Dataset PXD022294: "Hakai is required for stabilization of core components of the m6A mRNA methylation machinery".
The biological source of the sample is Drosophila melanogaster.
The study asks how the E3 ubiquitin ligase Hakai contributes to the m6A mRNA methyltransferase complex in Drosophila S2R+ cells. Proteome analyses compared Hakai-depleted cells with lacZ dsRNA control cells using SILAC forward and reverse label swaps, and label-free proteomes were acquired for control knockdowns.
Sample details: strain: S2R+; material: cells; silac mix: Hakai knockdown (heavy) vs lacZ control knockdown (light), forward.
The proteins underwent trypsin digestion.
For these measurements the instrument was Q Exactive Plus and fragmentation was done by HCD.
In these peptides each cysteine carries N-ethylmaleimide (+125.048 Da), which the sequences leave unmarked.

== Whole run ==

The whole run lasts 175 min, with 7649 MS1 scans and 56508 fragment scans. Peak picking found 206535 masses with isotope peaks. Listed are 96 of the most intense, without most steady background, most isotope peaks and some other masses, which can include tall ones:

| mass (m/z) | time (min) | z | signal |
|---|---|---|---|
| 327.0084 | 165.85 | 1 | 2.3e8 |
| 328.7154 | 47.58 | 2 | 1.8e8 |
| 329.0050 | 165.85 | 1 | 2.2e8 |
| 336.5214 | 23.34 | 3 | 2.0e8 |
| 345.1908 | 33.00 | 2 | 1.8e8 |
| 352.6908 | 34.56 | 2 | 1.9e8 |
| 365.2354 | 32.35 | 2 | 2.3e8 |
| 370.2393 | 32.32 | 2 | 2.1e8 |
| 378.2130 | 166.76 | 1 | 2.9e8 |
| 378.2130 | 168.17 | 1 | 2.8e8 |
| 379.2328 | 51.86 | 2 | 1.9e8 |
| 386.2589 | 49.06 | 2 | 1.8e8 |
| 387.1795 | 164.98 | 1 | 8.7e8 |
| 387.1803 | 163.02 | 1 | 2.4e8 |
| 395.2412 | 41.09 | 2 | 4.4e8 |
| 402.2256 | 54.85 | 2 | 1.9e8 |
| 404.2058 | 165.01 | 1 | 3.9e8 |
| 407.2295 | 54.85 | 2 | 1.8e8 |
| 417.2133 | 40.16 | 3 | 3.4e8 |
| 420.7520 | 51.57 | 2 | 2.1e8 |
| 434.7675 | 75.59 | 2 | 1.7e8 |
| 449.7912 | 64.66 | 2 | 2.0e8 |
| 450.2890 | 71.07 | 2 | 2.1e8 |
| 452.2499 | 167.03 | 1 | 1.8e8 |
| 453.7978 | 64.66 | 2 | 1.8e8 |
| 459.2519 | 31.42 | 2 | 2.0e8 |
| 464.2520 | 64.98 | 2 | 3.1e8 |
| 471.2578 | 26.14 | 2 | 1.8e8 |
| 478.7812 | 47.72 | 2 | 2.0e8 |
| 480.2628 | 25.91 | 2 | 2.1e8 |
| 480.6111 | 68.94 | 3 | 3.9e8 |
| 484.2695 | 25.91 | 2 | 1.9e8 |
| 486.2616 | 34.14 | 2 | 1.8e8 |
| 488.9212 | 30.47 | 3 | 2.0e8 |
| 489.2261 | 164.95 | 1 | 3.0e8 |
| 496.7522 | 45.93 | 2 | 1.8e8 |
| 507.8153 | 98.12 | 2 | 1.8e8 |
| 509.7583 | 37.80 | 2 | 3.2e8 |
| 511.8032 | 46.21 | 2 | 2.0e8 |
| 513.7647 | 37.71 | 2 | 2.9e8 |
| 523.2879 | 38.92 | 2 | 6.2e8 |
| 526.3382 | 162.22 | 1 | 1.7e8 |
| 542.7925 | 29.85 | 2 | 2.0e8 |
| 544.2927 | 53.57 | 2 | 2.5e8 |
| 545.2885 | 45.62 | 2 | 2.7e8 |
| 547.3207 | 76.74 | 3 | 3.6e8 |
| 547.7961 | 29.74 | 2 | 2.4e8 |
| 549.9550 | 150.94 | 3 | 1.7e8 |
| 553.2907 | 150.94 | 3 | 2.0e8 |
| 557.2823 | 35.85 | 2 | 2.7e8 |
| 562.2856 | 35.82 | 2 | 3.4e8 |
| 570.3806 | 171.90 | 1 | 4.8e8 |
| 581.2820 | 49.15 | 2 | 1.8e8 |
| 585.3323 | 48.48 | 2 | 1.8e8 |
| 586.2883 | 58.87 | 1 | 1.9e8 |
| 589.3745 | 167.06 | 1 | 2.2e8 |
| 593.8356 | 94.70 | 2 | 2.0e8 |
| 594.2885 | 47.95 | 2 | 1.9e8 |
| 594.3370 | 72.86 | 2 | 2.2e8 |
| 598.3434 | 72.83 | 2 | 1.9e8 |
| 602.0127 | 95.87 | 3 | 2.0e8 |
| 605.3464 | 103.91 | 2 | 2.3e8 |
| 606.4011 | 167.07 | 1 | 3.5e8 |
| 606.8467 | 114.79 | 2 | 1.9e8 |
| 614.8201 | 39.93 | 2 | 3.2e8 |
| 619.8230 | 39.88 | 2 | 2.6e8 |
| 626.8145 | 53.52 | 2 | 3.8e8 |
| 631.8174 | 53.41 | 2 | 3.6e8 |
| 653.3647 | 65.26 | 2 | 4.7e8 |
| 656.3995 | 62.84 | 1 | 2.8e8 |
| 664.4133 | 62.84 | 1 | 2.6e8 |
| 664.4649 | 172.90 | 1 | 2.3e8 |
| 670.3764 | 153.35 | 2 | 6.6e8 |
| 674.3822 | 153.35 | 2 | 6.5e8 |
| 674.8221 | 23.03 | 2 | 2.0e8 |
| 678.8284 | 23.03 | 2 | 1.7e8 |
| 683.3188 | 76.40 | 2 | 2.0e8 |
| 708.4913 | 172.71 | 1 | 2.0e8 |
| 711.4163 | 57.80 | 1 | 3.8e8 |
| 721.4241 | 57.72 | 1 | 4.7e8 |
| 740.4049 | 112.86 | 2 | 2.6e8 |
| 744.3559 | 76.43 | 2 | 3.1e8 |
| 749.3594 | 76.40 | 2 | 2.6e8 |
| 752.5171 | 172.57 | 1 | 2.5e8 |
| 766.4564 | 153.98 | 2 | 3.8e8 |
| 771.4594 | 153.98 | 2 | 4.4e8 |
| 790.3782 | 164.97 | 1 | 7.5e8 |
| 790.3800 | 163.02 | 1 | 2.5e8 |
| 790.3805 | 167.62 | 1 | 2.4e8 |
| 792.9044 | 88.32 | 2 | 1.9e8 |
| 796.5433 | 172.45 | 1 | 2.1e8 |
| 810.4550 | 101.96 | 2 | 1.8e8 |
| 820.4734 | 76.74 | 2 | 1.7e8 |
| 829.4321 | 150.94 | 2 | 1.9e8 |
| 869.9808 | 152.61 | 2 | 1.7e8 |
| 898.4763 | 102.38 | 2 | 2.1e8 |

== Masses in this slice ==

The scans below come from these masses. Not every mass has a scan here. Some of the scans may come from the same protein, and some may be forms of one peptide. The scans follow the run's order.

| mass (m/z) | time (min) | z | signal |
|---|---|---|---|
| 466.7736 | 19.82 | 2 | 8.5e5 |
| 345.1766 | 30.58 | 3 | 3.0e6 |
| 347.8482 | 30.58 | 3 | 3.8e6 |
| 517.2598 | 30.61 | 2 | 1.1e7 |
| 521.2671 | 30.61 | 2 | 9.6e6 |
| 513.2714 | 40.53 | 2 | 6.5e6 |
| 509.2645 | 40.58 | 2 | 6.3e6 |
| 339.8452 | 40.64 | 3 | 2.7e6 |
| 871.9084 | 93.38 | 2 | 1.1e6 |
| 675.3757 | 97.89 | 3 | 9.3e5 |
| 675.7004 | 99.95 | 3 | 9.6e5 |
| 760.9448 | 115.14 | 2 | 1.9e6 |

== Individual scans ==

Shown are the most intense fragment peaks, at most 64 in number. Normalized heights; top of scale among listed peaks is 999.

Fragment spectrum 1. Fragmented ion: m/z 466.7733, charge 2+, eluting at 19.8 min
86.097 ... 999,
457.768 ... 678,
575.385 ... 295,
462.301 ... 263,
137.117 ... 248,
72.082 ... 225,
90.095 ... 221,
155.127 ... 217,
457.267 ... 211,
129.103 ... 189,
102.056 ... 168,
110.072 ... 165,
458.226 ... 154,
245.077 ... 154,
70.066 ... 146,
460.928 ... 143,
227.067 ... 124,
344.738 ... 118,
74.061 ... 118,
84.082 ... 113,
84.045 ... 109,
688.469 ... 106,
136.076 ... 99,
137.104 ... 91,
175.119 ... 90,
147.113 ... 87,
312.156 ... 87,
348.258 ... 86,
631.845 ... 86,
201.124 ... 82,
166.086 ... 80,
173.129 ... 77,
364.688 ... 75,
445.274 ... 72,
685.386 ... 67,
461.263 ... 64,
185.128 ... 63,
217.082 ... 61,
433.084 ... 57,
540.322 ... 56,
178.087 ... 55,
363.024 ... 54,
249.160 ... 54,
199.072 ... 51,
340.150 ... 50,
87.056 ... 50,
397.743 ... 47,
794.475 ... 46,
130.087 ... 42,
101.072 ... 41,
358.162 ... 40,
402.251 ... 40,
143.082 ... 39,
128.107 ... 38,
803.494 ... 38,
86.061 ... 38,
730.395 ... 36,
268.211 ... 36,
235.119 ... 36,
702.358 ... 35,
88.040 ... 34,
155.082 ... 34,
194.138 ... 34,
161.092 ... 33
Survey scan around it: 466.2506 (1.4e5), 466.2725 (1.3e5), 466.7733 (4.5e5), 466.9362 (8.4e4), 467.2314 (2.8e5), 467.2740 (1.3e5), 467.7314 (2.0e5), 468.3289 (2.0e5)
Interpretation: EDILNGK[+8.0142]K[+8.0142] (confidence 0.99)
Protein: Phosphotransferase (Hex-A, Q9W330)
Peaks accounted for: 84.045 (imm(E-H2O)) | 86.097 (imm(L/I)) | 87.056 (imm(N)) | 88.040 (imm(D)) | 102.056 (a1) | 137.117 (y1-H2O) | 155.127 (y1) | 194.138 (internal GK[+8.0142]) | 217.082 (a2) | 227.067 (b2-H2O) | 245.077 (b2) | 340.150 (b3-H2O) | 344.738 (y6++) | 348.258 (y3) | 358.162 (b3) | 402.251 (y7++) | 445.274 (y4-NH3) | 457.768 (prec-H2O++) | 462.301 (y4) | 575.385 (y5) | 688.469 (y6) | 803.494 (y7)

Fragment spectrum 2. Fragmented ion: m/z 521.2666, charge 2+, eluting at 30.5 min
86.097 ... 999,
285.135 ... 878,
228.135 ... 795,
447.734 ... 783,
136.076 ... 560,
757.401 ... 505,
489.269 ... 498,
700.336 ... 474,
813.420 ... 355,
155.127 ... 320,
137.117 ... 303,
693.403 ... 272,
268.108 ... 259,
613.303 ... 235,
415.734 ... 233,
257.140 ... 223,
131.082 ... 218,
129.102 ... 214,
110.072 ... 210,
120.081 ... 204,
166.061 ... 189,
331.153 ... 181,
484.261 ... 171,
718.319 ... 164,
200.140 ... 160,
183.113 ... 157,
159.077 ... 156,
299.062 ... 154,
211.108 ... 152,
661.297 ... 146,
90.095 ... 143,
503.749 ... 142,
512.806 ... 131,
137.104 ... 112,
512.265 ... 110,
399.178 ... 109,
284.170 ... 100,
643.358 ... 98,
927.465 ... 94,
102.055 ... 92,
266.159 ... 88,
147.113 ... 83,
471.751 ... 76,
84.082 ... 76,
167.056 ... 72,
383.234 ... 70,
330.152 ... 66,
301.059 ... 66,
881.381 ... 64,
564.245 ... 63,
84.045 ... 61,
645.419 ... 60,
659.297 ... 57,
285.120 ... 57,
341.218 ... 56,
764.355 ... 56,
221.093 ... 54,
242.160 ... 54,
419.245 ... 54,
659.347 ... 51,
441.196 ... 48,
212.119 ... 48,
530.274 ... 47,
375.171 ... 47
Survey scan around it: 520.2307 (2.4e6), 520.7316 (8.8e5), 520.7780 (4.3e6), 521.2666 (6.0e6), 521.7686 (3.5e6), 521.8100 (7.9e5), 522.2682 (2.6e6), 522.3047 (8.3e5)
Interpretation: FHNLM[+15.9949]VEK[+8.0142] (confidence 0.99)
Protein: Phosphotransferase (Hex-A, Q9W330)
Peaks accounted for: 84.045 (imm(E-H2O)) | 86.097 (imm(L/I)) | 102.055 (imm(E)) | 110.072 (imm(H)) | 120.081 (imm(F)) | 137.117 (y1-H2O) | 155.127 (y1) | 257.140 (a2) | 266.159 (y2-H2O) | 284.170 (y2) | 285.135 (b2) | 330.152 (b5++) | 375.171 (internal NLM[+15.9949]) | 383.234 (y3) | 399.178 (b3) | 415.734 (y7-CH4SO++) | 447.734 (y7++) | 489.269 (prec-CH4SO++) | 512.265 (b4) | 530.274 (y4) | 643.358 (y5) | 659.297 (b5) | 693.403 (y6-CH4SO) | 757.401 (y6)

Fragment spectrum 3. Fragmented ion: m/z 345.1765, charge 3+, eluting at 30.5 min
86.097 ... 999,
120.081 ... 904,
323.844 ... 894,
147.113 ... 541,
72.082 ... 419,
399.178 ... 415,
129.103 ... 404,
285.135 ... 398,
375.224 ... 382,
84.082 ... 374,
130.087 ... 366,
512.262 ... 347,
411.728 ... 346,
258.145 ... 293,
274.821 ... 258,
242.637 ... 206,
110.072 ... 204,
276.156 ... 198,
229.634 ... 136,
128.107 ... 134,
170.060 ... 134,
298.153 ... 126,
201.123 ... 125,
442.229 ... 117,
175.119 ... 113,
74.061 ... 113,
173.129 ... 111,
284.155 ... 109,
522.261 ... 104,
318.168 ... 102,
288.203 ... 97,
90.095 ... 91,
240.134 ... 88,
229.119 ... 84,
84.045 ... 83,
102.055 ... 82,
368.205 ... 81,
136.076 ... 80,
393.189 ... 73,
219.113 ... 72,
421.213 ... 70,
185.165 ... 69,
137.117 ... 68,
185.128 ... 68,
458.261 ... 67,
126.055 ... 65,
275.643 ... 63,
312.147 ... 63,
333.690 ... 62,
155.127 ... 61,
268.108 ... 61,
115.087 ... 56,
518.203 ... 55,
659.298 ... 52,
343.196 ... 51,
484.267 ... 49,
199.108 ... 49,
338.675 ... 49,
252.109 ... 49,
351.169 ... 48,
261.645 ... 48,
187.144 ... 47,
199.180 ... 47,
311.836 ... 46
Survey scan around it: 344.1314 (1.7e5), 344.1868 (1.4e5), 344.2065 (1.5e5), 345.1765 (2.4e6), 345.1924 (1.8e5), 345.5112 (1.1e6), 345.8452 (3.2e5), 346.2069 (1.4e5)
Relative to scan 2, the neutral mass is about 8.01 Da lighter. Recurring here: scan 2's b2, b3, b4 and b5. Moved by the same mass: that scan's y1 to 147.113, y2 to 276.156, y3 to 375.224, y4 to 522.261.
Interpretation: FHNLM[+15.9949]VEK (confidence 0.99)
Protein: Phosphotransferase (Hex-A, Q9W330)
Peaks accounted for: 72.082 (imm(V)) | 74.061 (y1++) | 84.045 (imm(E-H2O)) | 84.082 (imm(K-NH3)) | 86.097 (imm(L/I)) | 102.055 (imm(E)) | 110.072 (imm(H)) | 120.081 (imm(F)) | 129.103 (y1-H2O) | 130.087 (y1-NH3) | 147.113 (y1) | 201.123 (internal VE-CO) | 229.119 (internal VE) | 252.109 (internal HN) | 258.145 (y2-H2O) | 276.156 (y2) | 285.135 (b2) | 323.844 (prec-CH4SO+++) | 375.224 (y3) | 399.178 (b3) | 458.261 (y4-CH4SO) | 484.267 (a4) | 512.262 (b4) | 522.261 (y4) | 659.298 (b5)

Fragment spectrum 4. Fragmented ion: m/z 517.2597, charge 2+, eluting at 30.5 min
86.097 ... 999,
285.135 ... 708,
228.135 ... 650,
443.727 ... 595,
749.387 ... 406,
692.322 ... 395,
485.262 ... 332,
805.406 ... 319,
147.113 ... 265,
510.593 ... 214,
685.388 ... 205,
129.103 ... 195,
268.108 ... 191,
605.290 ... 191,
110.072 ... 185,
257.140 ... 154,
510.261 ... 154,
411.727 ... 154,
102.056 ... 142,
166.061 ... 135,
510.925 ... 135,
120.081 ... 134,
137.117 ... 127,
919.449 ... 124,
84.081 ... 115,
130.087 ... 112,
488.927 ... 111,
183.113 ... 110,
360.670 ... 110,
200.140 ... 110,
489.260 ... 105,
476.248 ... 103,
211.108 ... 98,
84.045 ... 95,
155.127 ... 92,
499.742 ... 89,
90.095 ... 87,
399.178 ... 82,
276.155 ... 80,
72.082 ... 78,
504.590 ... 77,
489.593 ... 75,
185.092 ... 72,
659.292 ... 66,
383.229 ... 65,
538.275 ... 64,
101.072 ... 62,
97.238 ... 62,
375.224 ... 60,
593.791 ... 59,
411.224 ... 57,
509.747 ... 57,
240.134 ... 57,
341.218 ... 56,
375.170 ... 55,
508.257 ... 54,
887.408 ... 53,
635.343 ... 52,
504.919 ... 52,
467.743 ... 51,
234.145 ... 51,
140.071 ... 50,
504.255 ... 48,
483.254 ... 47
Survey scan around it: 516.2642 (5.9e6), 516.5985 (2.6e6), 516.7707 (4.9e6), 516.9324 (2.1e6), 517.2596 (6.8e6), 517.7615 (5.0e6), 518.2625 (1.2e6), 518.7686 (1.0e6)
Same neutral mass as scan 3, at another charge and at about the same time. Recurring here: scan 3's b2, b3, b5, y1, y2 and y3.
Interpretation: FHNLM[+15.9949]VEK (confidence 0.99)
Protein: Phosphotransferase (Hex-A, Q9W330)
Peaks accounted for: 72.082 (imm(V)) | 84.045 (imm(E-H2O)) | 84.081 (imm(K-NH3)) | 86.097 (imm(L/I)) | 102.056 (imm(E)) | 110.072 (imm(H)) | 120.081 (imm(F)) | 129.103 (y1-H2O) | 130.087 (y1-NH3) | 147.113 (y1) | 200.140 (internal NL-CO) | 228.135 (internal NL) | 257.140 (a2) | 276.155 (y2) | 285.135 (b2) | 375.170 (internal NLM[+15.9949]) | 375.224 (y3) | 399.178 (b3) | 411.727 (y7-CH4SO++) | 443.727 (y7++) | 485.262 (prec-CH4SO++) | 508.257 (prec-H2O++) | 635.343 (y5) | 659.292 (b5) | 685.388 (y6-CH4SO) | 749.387 (y6) | 887.408 (b7)

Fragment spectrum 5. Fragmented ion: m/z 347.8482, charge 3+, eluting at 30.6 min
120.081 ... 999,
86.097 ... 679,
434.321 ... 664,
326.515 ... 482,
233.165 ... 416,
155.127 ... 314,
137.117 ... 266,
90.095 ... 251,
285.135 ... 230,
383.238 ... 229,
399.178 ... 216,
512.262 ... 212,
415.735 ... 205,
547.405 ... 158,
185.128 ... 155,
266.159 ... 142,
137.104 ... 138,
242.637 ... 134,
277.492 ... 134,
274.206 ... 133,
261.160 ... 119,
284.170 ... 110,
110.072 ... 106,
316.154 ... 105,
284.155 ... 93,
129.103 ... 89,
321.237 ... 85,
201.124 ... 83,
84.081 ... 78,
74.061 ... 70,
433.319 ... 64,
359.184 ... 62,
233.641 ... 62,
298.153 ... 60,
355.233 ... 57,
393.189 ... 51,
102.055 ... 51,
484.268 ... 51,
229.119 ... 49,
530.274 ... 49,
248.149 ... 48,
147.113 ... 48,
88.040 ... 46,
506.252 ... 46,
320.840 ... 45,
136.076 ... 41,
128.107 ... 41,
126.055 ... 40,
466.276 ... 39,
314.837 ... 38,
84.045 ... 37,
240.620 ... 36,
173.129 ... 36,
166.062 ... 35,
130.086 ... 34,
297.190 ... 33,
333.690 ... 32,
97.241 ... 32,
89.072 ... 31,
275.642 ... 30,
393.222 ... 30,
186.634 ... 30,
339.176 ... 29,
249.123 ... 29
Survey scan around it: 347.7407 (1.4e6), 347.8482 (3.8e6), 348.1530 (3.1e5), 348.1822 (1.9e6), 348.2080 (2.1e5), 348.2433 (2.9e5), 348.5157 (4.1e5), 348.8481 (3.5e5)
Same neutral mass as scan 2, at another charge and at about the same time. Recurring here: scan 2's b2, b3, b4, y1, y2, y3 and y4.
Interpretation: FHNLM[+15.9949]VEK[+8.0142] (confidence 0.99)
Protein: Phosphotransferase (Hex-A, Q9W330)
Peaks accounted for: 84.045 (imm(E-H2O)) | 86.097 (imm(L/I)) | 102.055 (imm(E)) | 110.072 (imm(H)) | 120.081 (imm(F)) | 137.117 (y1-H2O) | 155.127 (y1) | 266.159 (y2-H2O) | 284.170 (y2) | 285.135 (b2) | 326.515 (prec-CH4SO+++) | 383.238 (y3) | 399.178 (b3) | 466.276 (y4-CH4SO) | 484.268 (a4) | 512.262 (b4) | 530.274 (y4)

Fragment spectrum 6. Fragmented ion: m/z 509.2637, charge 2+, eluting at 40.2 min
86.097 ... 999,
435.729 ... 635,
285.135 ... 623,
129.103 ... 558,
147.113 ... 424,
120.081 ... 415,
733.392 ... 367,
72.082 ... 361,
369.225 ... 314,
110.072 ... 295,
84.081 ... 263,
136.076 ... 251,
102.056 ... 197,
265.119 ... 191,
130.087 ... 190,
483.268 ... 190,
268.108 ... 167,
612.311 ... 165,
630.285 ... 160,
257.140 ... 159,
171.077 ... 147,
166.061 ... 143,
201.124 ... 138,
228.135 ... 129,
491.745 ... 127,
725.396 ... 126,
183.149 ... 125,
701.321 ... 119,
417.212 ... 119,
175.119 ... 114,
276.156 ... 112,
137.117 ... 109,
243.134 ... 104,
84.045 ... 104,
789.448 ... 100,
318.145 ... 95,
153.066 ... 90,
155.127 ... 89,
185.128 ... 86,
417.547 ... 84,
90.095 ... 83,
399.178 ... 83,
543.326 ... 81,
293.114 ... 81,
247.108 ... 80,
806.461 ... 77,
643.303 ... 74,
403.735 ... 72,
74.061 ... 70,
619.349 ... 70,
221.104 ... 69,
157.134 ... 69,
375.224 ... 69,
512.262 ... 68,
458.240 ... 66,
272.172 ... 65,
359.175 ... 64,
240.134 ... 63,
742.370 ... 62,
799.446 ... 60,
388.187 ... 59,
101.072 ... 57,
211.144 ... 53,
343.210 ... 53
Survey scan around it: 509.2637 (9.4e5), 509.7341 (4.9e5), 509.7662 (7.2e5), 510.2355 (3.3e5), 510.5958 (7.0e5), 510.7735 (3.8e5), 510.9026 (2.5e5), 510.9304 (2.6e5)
Compared with scan 4, the neutral mass is about 15.99 Da lighter. Shared peaks include that scan's b2, b3, y1, y2 and y3. Moved by the same mass, divided by the ion's charge: scan 4's b5 to 643.303, y5 to 619.349, y6 to 733.392, y7++ to 435.729.
Interpretation: FHNLMVEK (confidence 0.99)
Protein: Phosphotransferase (Hex-A, Q9W330)
Peaks accounted for: 72.082 (imm(V)) | 84.045 (imm(E-H2O)) | 84.081 (imm(K-NH3)) | 86.097 (imm(L/I)) | 102.056 (imm(E)) | 110.072 (imm(H)) | 120.081 (imm(F)) | 129.103 (y1-H2O) | 130.087 (y1-NH3) | 147.113 (y1) | 228.135 (internal NL) | 257.140 (a2) | 276.156 (y2) | 285.135 (b2) | 359.175 (internal NLM) | 375.224 (y3) | 399.178 (b3) | 435.729 (y7++) | 458.240 (internal NLMV) | 512.262 (b4) | 619.349 (y5) | 643.303 (b5) | 733.392 (y6) | 742.370 (b6)

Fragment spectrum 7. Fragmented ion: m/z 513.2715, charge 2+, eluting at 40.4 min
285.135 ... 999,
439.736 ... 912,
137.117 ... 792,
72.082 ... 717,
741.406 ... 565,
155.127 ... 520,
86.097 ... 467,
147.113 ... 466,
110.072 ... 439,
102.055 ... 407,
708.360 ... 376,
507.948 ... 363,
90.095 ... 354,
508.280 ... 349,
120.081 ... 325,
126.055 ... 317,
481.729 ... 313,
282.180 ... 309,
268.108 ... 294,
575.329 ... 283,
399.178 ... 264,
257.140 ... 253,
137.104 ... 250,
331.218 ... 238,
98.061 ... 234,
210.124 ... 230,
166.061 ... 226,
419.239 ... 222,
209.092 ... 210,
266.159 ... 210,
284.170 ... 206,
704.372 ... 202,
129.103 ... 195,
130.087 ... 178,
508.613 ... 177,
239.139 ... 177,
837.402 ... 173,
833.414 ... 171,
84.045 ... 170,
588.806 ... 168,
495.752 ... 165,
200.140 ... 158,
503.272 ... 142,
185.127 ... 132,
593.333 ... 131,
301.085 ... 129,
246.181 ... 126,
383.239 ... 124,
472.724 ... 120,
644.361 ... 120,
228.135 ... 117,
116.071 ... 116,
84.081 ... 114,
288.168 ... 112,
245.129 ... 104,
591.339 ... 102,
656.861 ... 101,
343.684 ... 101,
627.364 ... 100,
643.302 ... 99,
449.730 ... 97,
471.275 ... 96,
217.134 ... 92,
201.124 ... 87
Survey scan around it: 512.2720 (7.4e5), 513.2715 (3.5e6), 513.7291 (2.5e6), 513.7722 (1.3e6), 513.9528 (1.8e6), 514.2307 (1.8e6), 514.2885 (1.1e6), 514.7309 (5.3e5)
Relative to scan 6, this peptide measures about 8.02 Da heavier. The peaks in common include that scan's b2, b3 and b5. Moved by the same mass: that scan's y1 to 155.127, y2 to 284.170, y3 to 383.239, y5 to 627.364, y6 to 741.406.
Interpretation: FHNLMVEK[+8.0142] (confidence 0.99)
Protein: Phosphotransferase (Hex-A, Q9W330)
Peaks accounted for: 72.082 (imm(V)) | 84.045 (imm(E-H2O)) | 86.097 (imm(L/I)) | 102.055 (imm(E)) | 110.072 (imm(H)) | 120.081 (imm(F)) | 137.117 (y1-H2O) | 155.127 (y1) | 257.140 (a2) | 266.159 (y2-H2O) | 284.170 (y2) | 285.135 (b2) | 383.239 (y3) | 399.178 (b3) | 439.736 (y7++) | 627.364 (y5) | 643.302 (b5) | 741.406 (y6)

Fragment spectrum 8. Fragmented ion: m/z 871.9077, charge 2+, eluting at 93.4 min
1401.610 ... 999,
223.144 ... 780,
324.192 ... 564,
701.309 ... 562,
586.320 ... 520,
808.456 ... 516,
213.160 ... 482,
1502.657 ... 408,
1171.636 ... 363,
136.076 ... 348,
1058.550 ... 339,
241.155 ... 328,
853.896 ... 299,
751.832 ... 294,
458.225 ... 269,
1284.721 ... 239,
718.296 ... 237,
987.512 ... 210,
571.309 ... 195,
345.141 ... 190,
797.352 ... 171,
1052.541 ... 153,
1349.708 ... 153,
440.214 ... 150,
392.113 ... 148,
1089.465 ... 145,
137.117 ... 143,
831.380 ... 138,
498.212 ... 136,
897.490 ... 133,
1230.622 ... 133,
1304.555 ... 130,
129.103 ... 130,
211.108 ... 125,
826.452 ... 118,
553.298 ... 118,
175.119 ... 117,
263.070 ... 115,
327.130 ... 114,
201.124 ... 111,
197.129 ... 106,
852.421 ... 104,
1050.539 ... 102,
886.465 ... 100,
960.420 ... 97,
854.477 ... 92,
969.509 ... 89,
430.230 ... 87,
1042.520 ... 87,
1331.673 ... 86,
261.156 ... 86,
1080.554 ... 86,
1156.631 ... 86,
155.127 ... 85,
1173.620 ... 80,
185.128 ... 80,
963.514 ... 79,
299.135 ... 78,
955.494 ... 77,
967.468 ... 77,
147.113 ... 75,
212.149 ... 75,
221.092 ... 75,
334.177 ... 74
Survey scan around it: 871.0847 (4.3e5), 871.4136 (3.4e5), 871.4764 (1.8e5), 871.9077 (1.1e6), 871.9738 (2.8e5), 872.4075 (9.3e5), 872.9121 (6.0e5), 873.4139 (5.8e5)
Interpretation: M[+15.9949]DEPTVTVGVDGSVYR with an M+2 precursor (confidence 0.35) / none of these (confidence 0.65)
Protein: Phosphotransferase (Hex-A, Q9W330), if the peptide is right
Peaks accounted for: 136.076 (imm(Y)) | 175.119 (y1) | 263.070 (b2) | 392.113 (b3) | 852.421 (y8) | 1052.541 (y10) | 1349.708 (y13)

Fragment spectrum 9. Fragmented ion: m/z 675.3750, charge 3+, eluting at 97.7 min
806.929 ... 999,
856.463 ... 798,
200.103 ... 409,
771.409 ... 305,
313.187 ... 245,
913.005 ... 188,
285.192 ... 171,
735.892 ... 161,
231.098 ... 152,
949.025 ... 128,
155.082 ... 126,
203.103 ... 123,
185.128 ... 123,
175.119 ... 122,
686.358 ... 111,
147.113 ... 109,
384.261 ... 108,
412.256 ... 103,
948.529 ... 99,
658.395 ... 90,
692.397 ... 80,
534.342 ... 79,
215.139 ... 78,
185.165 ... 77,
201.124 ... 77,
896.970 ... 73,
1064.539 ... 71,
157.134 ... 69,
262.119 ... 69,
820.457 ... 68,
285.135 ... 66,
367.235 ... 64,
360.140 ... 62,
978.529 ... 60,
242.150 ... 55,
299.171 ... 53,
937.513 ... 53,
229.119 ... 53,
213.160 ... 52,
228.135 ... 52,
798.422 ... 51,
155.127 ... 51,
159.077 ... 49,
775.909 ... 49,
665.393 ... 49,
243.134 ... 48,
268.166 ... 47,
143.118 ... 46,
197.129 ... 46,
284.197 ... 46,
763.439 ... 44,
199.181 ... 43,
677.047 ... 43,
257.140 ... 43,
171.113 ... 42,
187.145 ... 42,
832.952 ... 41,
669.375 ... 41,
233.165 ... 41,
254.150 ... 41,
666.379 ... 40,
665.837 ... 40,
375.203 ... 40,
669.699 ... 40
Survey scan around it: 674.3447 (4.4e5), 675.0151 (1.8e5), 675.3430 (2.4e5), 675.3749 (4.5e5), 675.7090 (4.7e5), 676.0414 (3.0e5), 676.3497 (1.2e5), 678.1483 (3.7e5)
Interpretation: GAALVAAVACREDILNGKK (confidence 0.90)
Protein: Phosphotransferase (Hex-A, Q9W330)
Peaks accounted for: 143.118 (internal VA-CO) | 147.113 (y1) | 157.134 (internal AL-CO) | 171.113 (internal VA) | 185.128 (internal AL) | 185.165 (internal LV-CO) | 200.103 (b3) | 201.124 (internal DI-CO) | 213.160 (internal LV) | 228.135 (internal LN) | 229.119 (internal DI) | 242.150 (internal VAA) | 284.197 (internal ALV) | 285.192 (a4) | 313.187 (b4) | 384.261 (a5) | 412.256 (b5) | 669.699 (prec-NH3+++) | 686.358 (y11++) | 735.892 (y12++) | 771.409 (y13++) | 798.422 (y14-NH3++) | 806.929 (y14++) | 856.463 (y15++) | 913.005 (y16++) | 948.529 (y17++) | 949.025 (y17++ isotope)

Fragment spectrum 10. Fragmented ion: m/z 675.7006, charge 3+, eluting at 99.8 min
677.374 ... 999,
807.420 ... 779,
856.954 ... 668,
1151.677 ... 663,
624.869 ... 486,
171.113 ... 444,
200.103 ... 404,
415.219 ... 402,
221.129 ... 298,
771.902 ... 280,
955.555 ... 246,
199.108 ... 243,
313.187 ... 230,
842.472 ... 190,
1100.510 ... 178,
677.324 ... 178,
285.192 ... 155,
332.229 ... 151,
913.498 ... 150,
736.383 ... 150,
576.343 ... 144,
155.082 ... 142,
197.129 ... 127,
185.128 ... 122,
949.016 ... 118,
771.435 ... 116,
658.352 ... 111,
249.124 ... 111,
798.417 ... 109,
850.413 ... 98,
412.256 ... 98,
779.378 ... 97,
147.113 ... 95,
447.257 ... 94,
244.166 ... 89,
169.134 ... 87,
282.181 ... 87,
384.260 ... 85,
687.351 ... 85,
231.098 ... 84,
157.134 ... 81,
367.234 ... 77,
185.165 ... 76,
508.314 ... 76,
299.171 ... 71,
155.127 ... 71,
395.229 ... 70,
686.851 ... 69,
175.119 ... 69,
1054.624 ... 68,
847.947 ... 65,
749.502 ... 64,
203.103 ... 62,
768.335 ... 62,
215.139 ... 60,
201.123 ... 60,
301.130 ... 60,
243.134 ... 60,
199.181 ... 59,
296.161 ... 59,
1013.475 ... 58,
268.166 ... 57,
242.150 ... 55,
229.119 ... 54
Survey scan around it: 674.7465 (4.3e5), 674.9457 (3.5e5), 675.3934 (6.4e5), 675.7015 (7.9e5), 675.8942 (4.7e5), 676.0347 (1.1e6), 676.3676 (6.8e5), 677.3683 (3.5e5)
Compared with scan 9, the neutral mass is about 0.98 Da heavier. Recurring here: that scan's b3, b4, b5 and y1. Moved by the same mass, divided by the ion's charge: scan 9's y11++ to 686.851, y12++ to 736.383, y13++ to 771.902, y14++ to 807.420, y15++ to 856.954.
Interpretation: GAALVAAVACREDILN[+0.9840]GKK (confidence 0.98)
Protein: Phosphotransferase (Hex-A, Q9W330)
Peaks accounted for: 147.113 (y1) | 200.103 (b3) | 242.150 (internal VAA) | 285.192 (a4) | 313.187 (b4) | 332.229 (y3) | 384.260 (a5) | 412.256 (b5) | 447.257 (y4) | 686.851 (y11++) | 687.351 (y11++ isotope) | 736.383 (y12++) | 771.902 (y13++) | 798.417 (y14-H2O++) | 807.420 (y14++) | 847.947 (y15-H2O++) | 856.954 (y15++) | 913.498 (y16++) | 949.016 (y17++)

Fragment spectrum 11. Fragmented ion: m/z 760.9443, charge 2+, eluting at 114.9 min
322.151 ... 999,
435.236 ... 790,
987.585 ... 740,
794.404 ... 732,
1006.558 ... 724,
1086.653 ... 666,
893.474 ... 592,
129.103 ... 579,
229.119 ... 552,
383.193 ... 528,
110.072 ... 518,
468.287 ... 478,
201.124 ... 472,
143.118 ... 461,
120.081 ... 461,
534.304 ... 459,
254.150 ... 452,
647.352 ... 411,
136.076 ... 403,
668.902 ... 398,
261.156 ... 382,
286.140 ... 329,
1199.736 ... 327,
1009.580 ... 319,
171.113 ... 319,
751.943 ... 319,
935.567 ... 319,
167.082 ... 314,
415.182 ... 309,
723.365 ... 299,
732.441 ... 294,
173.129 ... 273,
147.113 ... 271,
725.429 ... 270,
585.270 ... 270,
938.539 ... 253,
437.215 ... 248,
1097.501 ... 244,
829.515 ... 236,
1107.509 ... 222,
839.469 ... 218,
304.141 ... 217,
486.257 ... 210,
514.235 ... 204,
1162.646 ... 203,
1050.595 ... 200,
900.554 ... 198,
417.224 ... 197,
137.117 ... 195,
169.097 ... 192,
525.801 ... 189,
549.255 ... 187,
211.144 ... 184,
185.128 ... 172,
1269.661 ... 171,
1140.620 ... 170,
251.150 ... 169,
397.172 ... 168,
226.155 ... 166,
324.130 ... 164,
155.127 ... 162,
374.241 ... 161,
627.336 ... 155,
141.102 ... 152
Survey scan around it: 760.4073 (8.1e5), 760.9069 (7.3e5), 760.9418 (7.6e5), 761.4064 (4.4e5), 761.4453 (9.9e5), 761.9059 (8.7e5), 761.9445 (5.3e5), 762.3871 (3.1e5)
Interpretation: [+42.0106]-AAHLVSAGIATLINK (confidence 0.40) / none of these (confidence 0.60)
Protein: Phosphotransferase (Hex-A, Q9W330), if the peptide is right
Peaks accounted for: 110.072 (imm(H)) | 129.103 (y1-H2O) | 147.113 (y1) | 167.082 (b2-H2O) | 261.156 (y2) | 304.141 (b3-H2O) | 322.151 (b3) | 374.241 (y3) | 417.224 (b4-H2O) | 435.236 (b4) | 534.304 (b5) | 668.902 (y13++) | 751.943 (prec-H2O++) | 829.515 (y8) | 900.554 (y9) | 987.585 (y10) | 1086.653 (y11) | 1199.736 (y12)

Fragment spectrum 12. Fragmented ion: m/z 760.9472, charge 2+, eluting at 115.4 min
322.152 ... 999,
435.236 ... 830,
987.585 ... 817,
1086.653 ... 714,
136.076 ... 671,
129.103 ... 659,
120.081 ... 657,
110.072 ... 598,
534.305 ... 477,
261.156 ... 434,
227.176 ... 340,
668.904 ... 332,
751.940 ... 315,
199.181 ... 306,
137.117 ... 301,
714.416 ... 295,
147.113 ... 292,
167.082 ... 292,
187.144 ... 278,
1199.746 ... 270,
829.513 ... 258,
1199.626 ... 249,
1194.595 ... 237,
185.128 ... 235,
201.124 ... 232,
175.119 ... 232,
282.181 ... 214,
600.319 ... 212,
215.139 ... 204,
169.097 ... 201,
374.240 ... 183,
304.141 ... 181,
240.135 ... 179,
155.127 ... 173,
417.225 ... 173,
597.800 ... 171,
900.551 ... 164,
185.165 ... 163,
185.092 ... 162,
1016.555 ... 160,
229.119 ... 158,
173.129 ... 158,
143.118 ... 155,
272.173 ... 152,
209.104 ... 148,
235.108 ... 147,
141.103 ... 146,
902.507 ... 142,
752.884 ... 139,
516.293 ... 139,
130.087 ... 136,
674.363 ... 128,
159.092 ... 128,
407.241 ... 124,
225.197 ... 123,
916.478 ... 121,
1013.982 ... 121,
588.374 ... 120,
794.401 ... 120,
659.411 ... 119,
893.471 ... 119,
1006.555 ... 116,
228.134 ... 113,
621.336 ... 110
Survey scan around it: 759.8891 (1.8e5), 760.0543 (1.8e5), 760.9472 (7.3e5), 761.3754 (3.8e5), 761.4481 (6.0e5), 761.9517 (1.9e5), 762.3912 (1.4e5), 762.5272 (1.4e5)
Interpretation: [+42.0106]-AAHLVSAGIATLINK (confidence 0.80) / none of these (confidence 0.20)
Protein: Phosphotransferase (Hex-A, Q9W330), if the peptide is right
Peaks accounted for: 110.072 (imm(H)) | 129.103 (y1-H2O) | 130.087 (y1-NH3) | 147.113 (y1) | 167.082 (b2-H2O) | 185.092 (b2) | 185.128 (internal IA) | 187.144 (internal TL-CO) | 199.181 (internal LI-CO) | 209.104 (internal AH) | 215.139 (internal TL) | 227.176 (internal LI) | 228.134 (internal IN) | 261.156 (y2) | 304.141 (b3-H2O) | 322.152 (b3) | 374.240 (y3) | 407.241 (a4) | 417.225 (b4-H2O) | 435.236 (b4) | 516.293 (b5-H2O) | 534.305 (b5) | 588.374 (y5) | 621.336 (b6) | 659.411 (y6) | 668.904 (y13++) | 674.363 (b7-H2O) | 751.940 (prec-H2O++) | 829.513 (y8) | 900.551 (y9) | 987.585 (y10) | 1016.555 (b11-H2O) | 1086.653 (y11) | 1199.746 (y12)

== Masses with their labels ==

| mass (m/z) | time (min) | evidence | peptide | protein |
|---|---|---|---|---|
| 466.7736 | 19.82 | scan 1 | EDILNGK[+8.0142]K[+8.0142] | Hex-A |
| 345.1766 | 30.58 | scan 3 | FHNLM[+15.9949]VEK | Hex-A |
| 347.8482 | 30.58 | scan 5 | FHNLM[+15.9949]VEK[+8.0142] | Hex-A |
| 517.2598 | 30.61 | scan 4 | FHNLM[+15.9949]VEK | Hex-A |
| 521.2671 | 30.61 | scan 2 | FHNLM[+15.9949]VEK[+8.0142] | Hex-A |
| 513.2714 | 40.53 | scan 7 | FHNLMVEK[+8.0142] | Hex-A |
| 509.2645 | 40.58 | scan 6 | FHNLMVEK | Hex-A |
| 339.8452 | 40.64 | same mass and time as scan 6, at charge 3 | FHNLMVEK | Hex-A |
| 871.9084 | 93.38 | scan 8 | M[+15.9949]DEPTVTVGVDGSVYR with an M+2 precursor (only a guess) | Hex-A, if the peptide is right |
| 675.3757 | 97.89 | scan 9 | GAALVAAVACREDILNGKK | Hex-A |
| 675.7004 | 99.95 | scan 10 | GAALVAAVACREDILN[+0.9840]GKK | Hex-A |
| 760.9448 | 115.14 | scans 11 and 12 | [+42.0106]-AAHLVSAGIATLINK (uncertain) | Hex-A, if the peptide is right |

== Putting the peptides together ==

- Scans 1, 2, 3, 4, 5, 6, 7, 9 and 10: 3 peptides of Phosphotransferase (Hex-A, Q9W330). These scans cover residues 493-500 and 523-541 of its 541 residues. Scans 8, 11 and 12 may belong here too.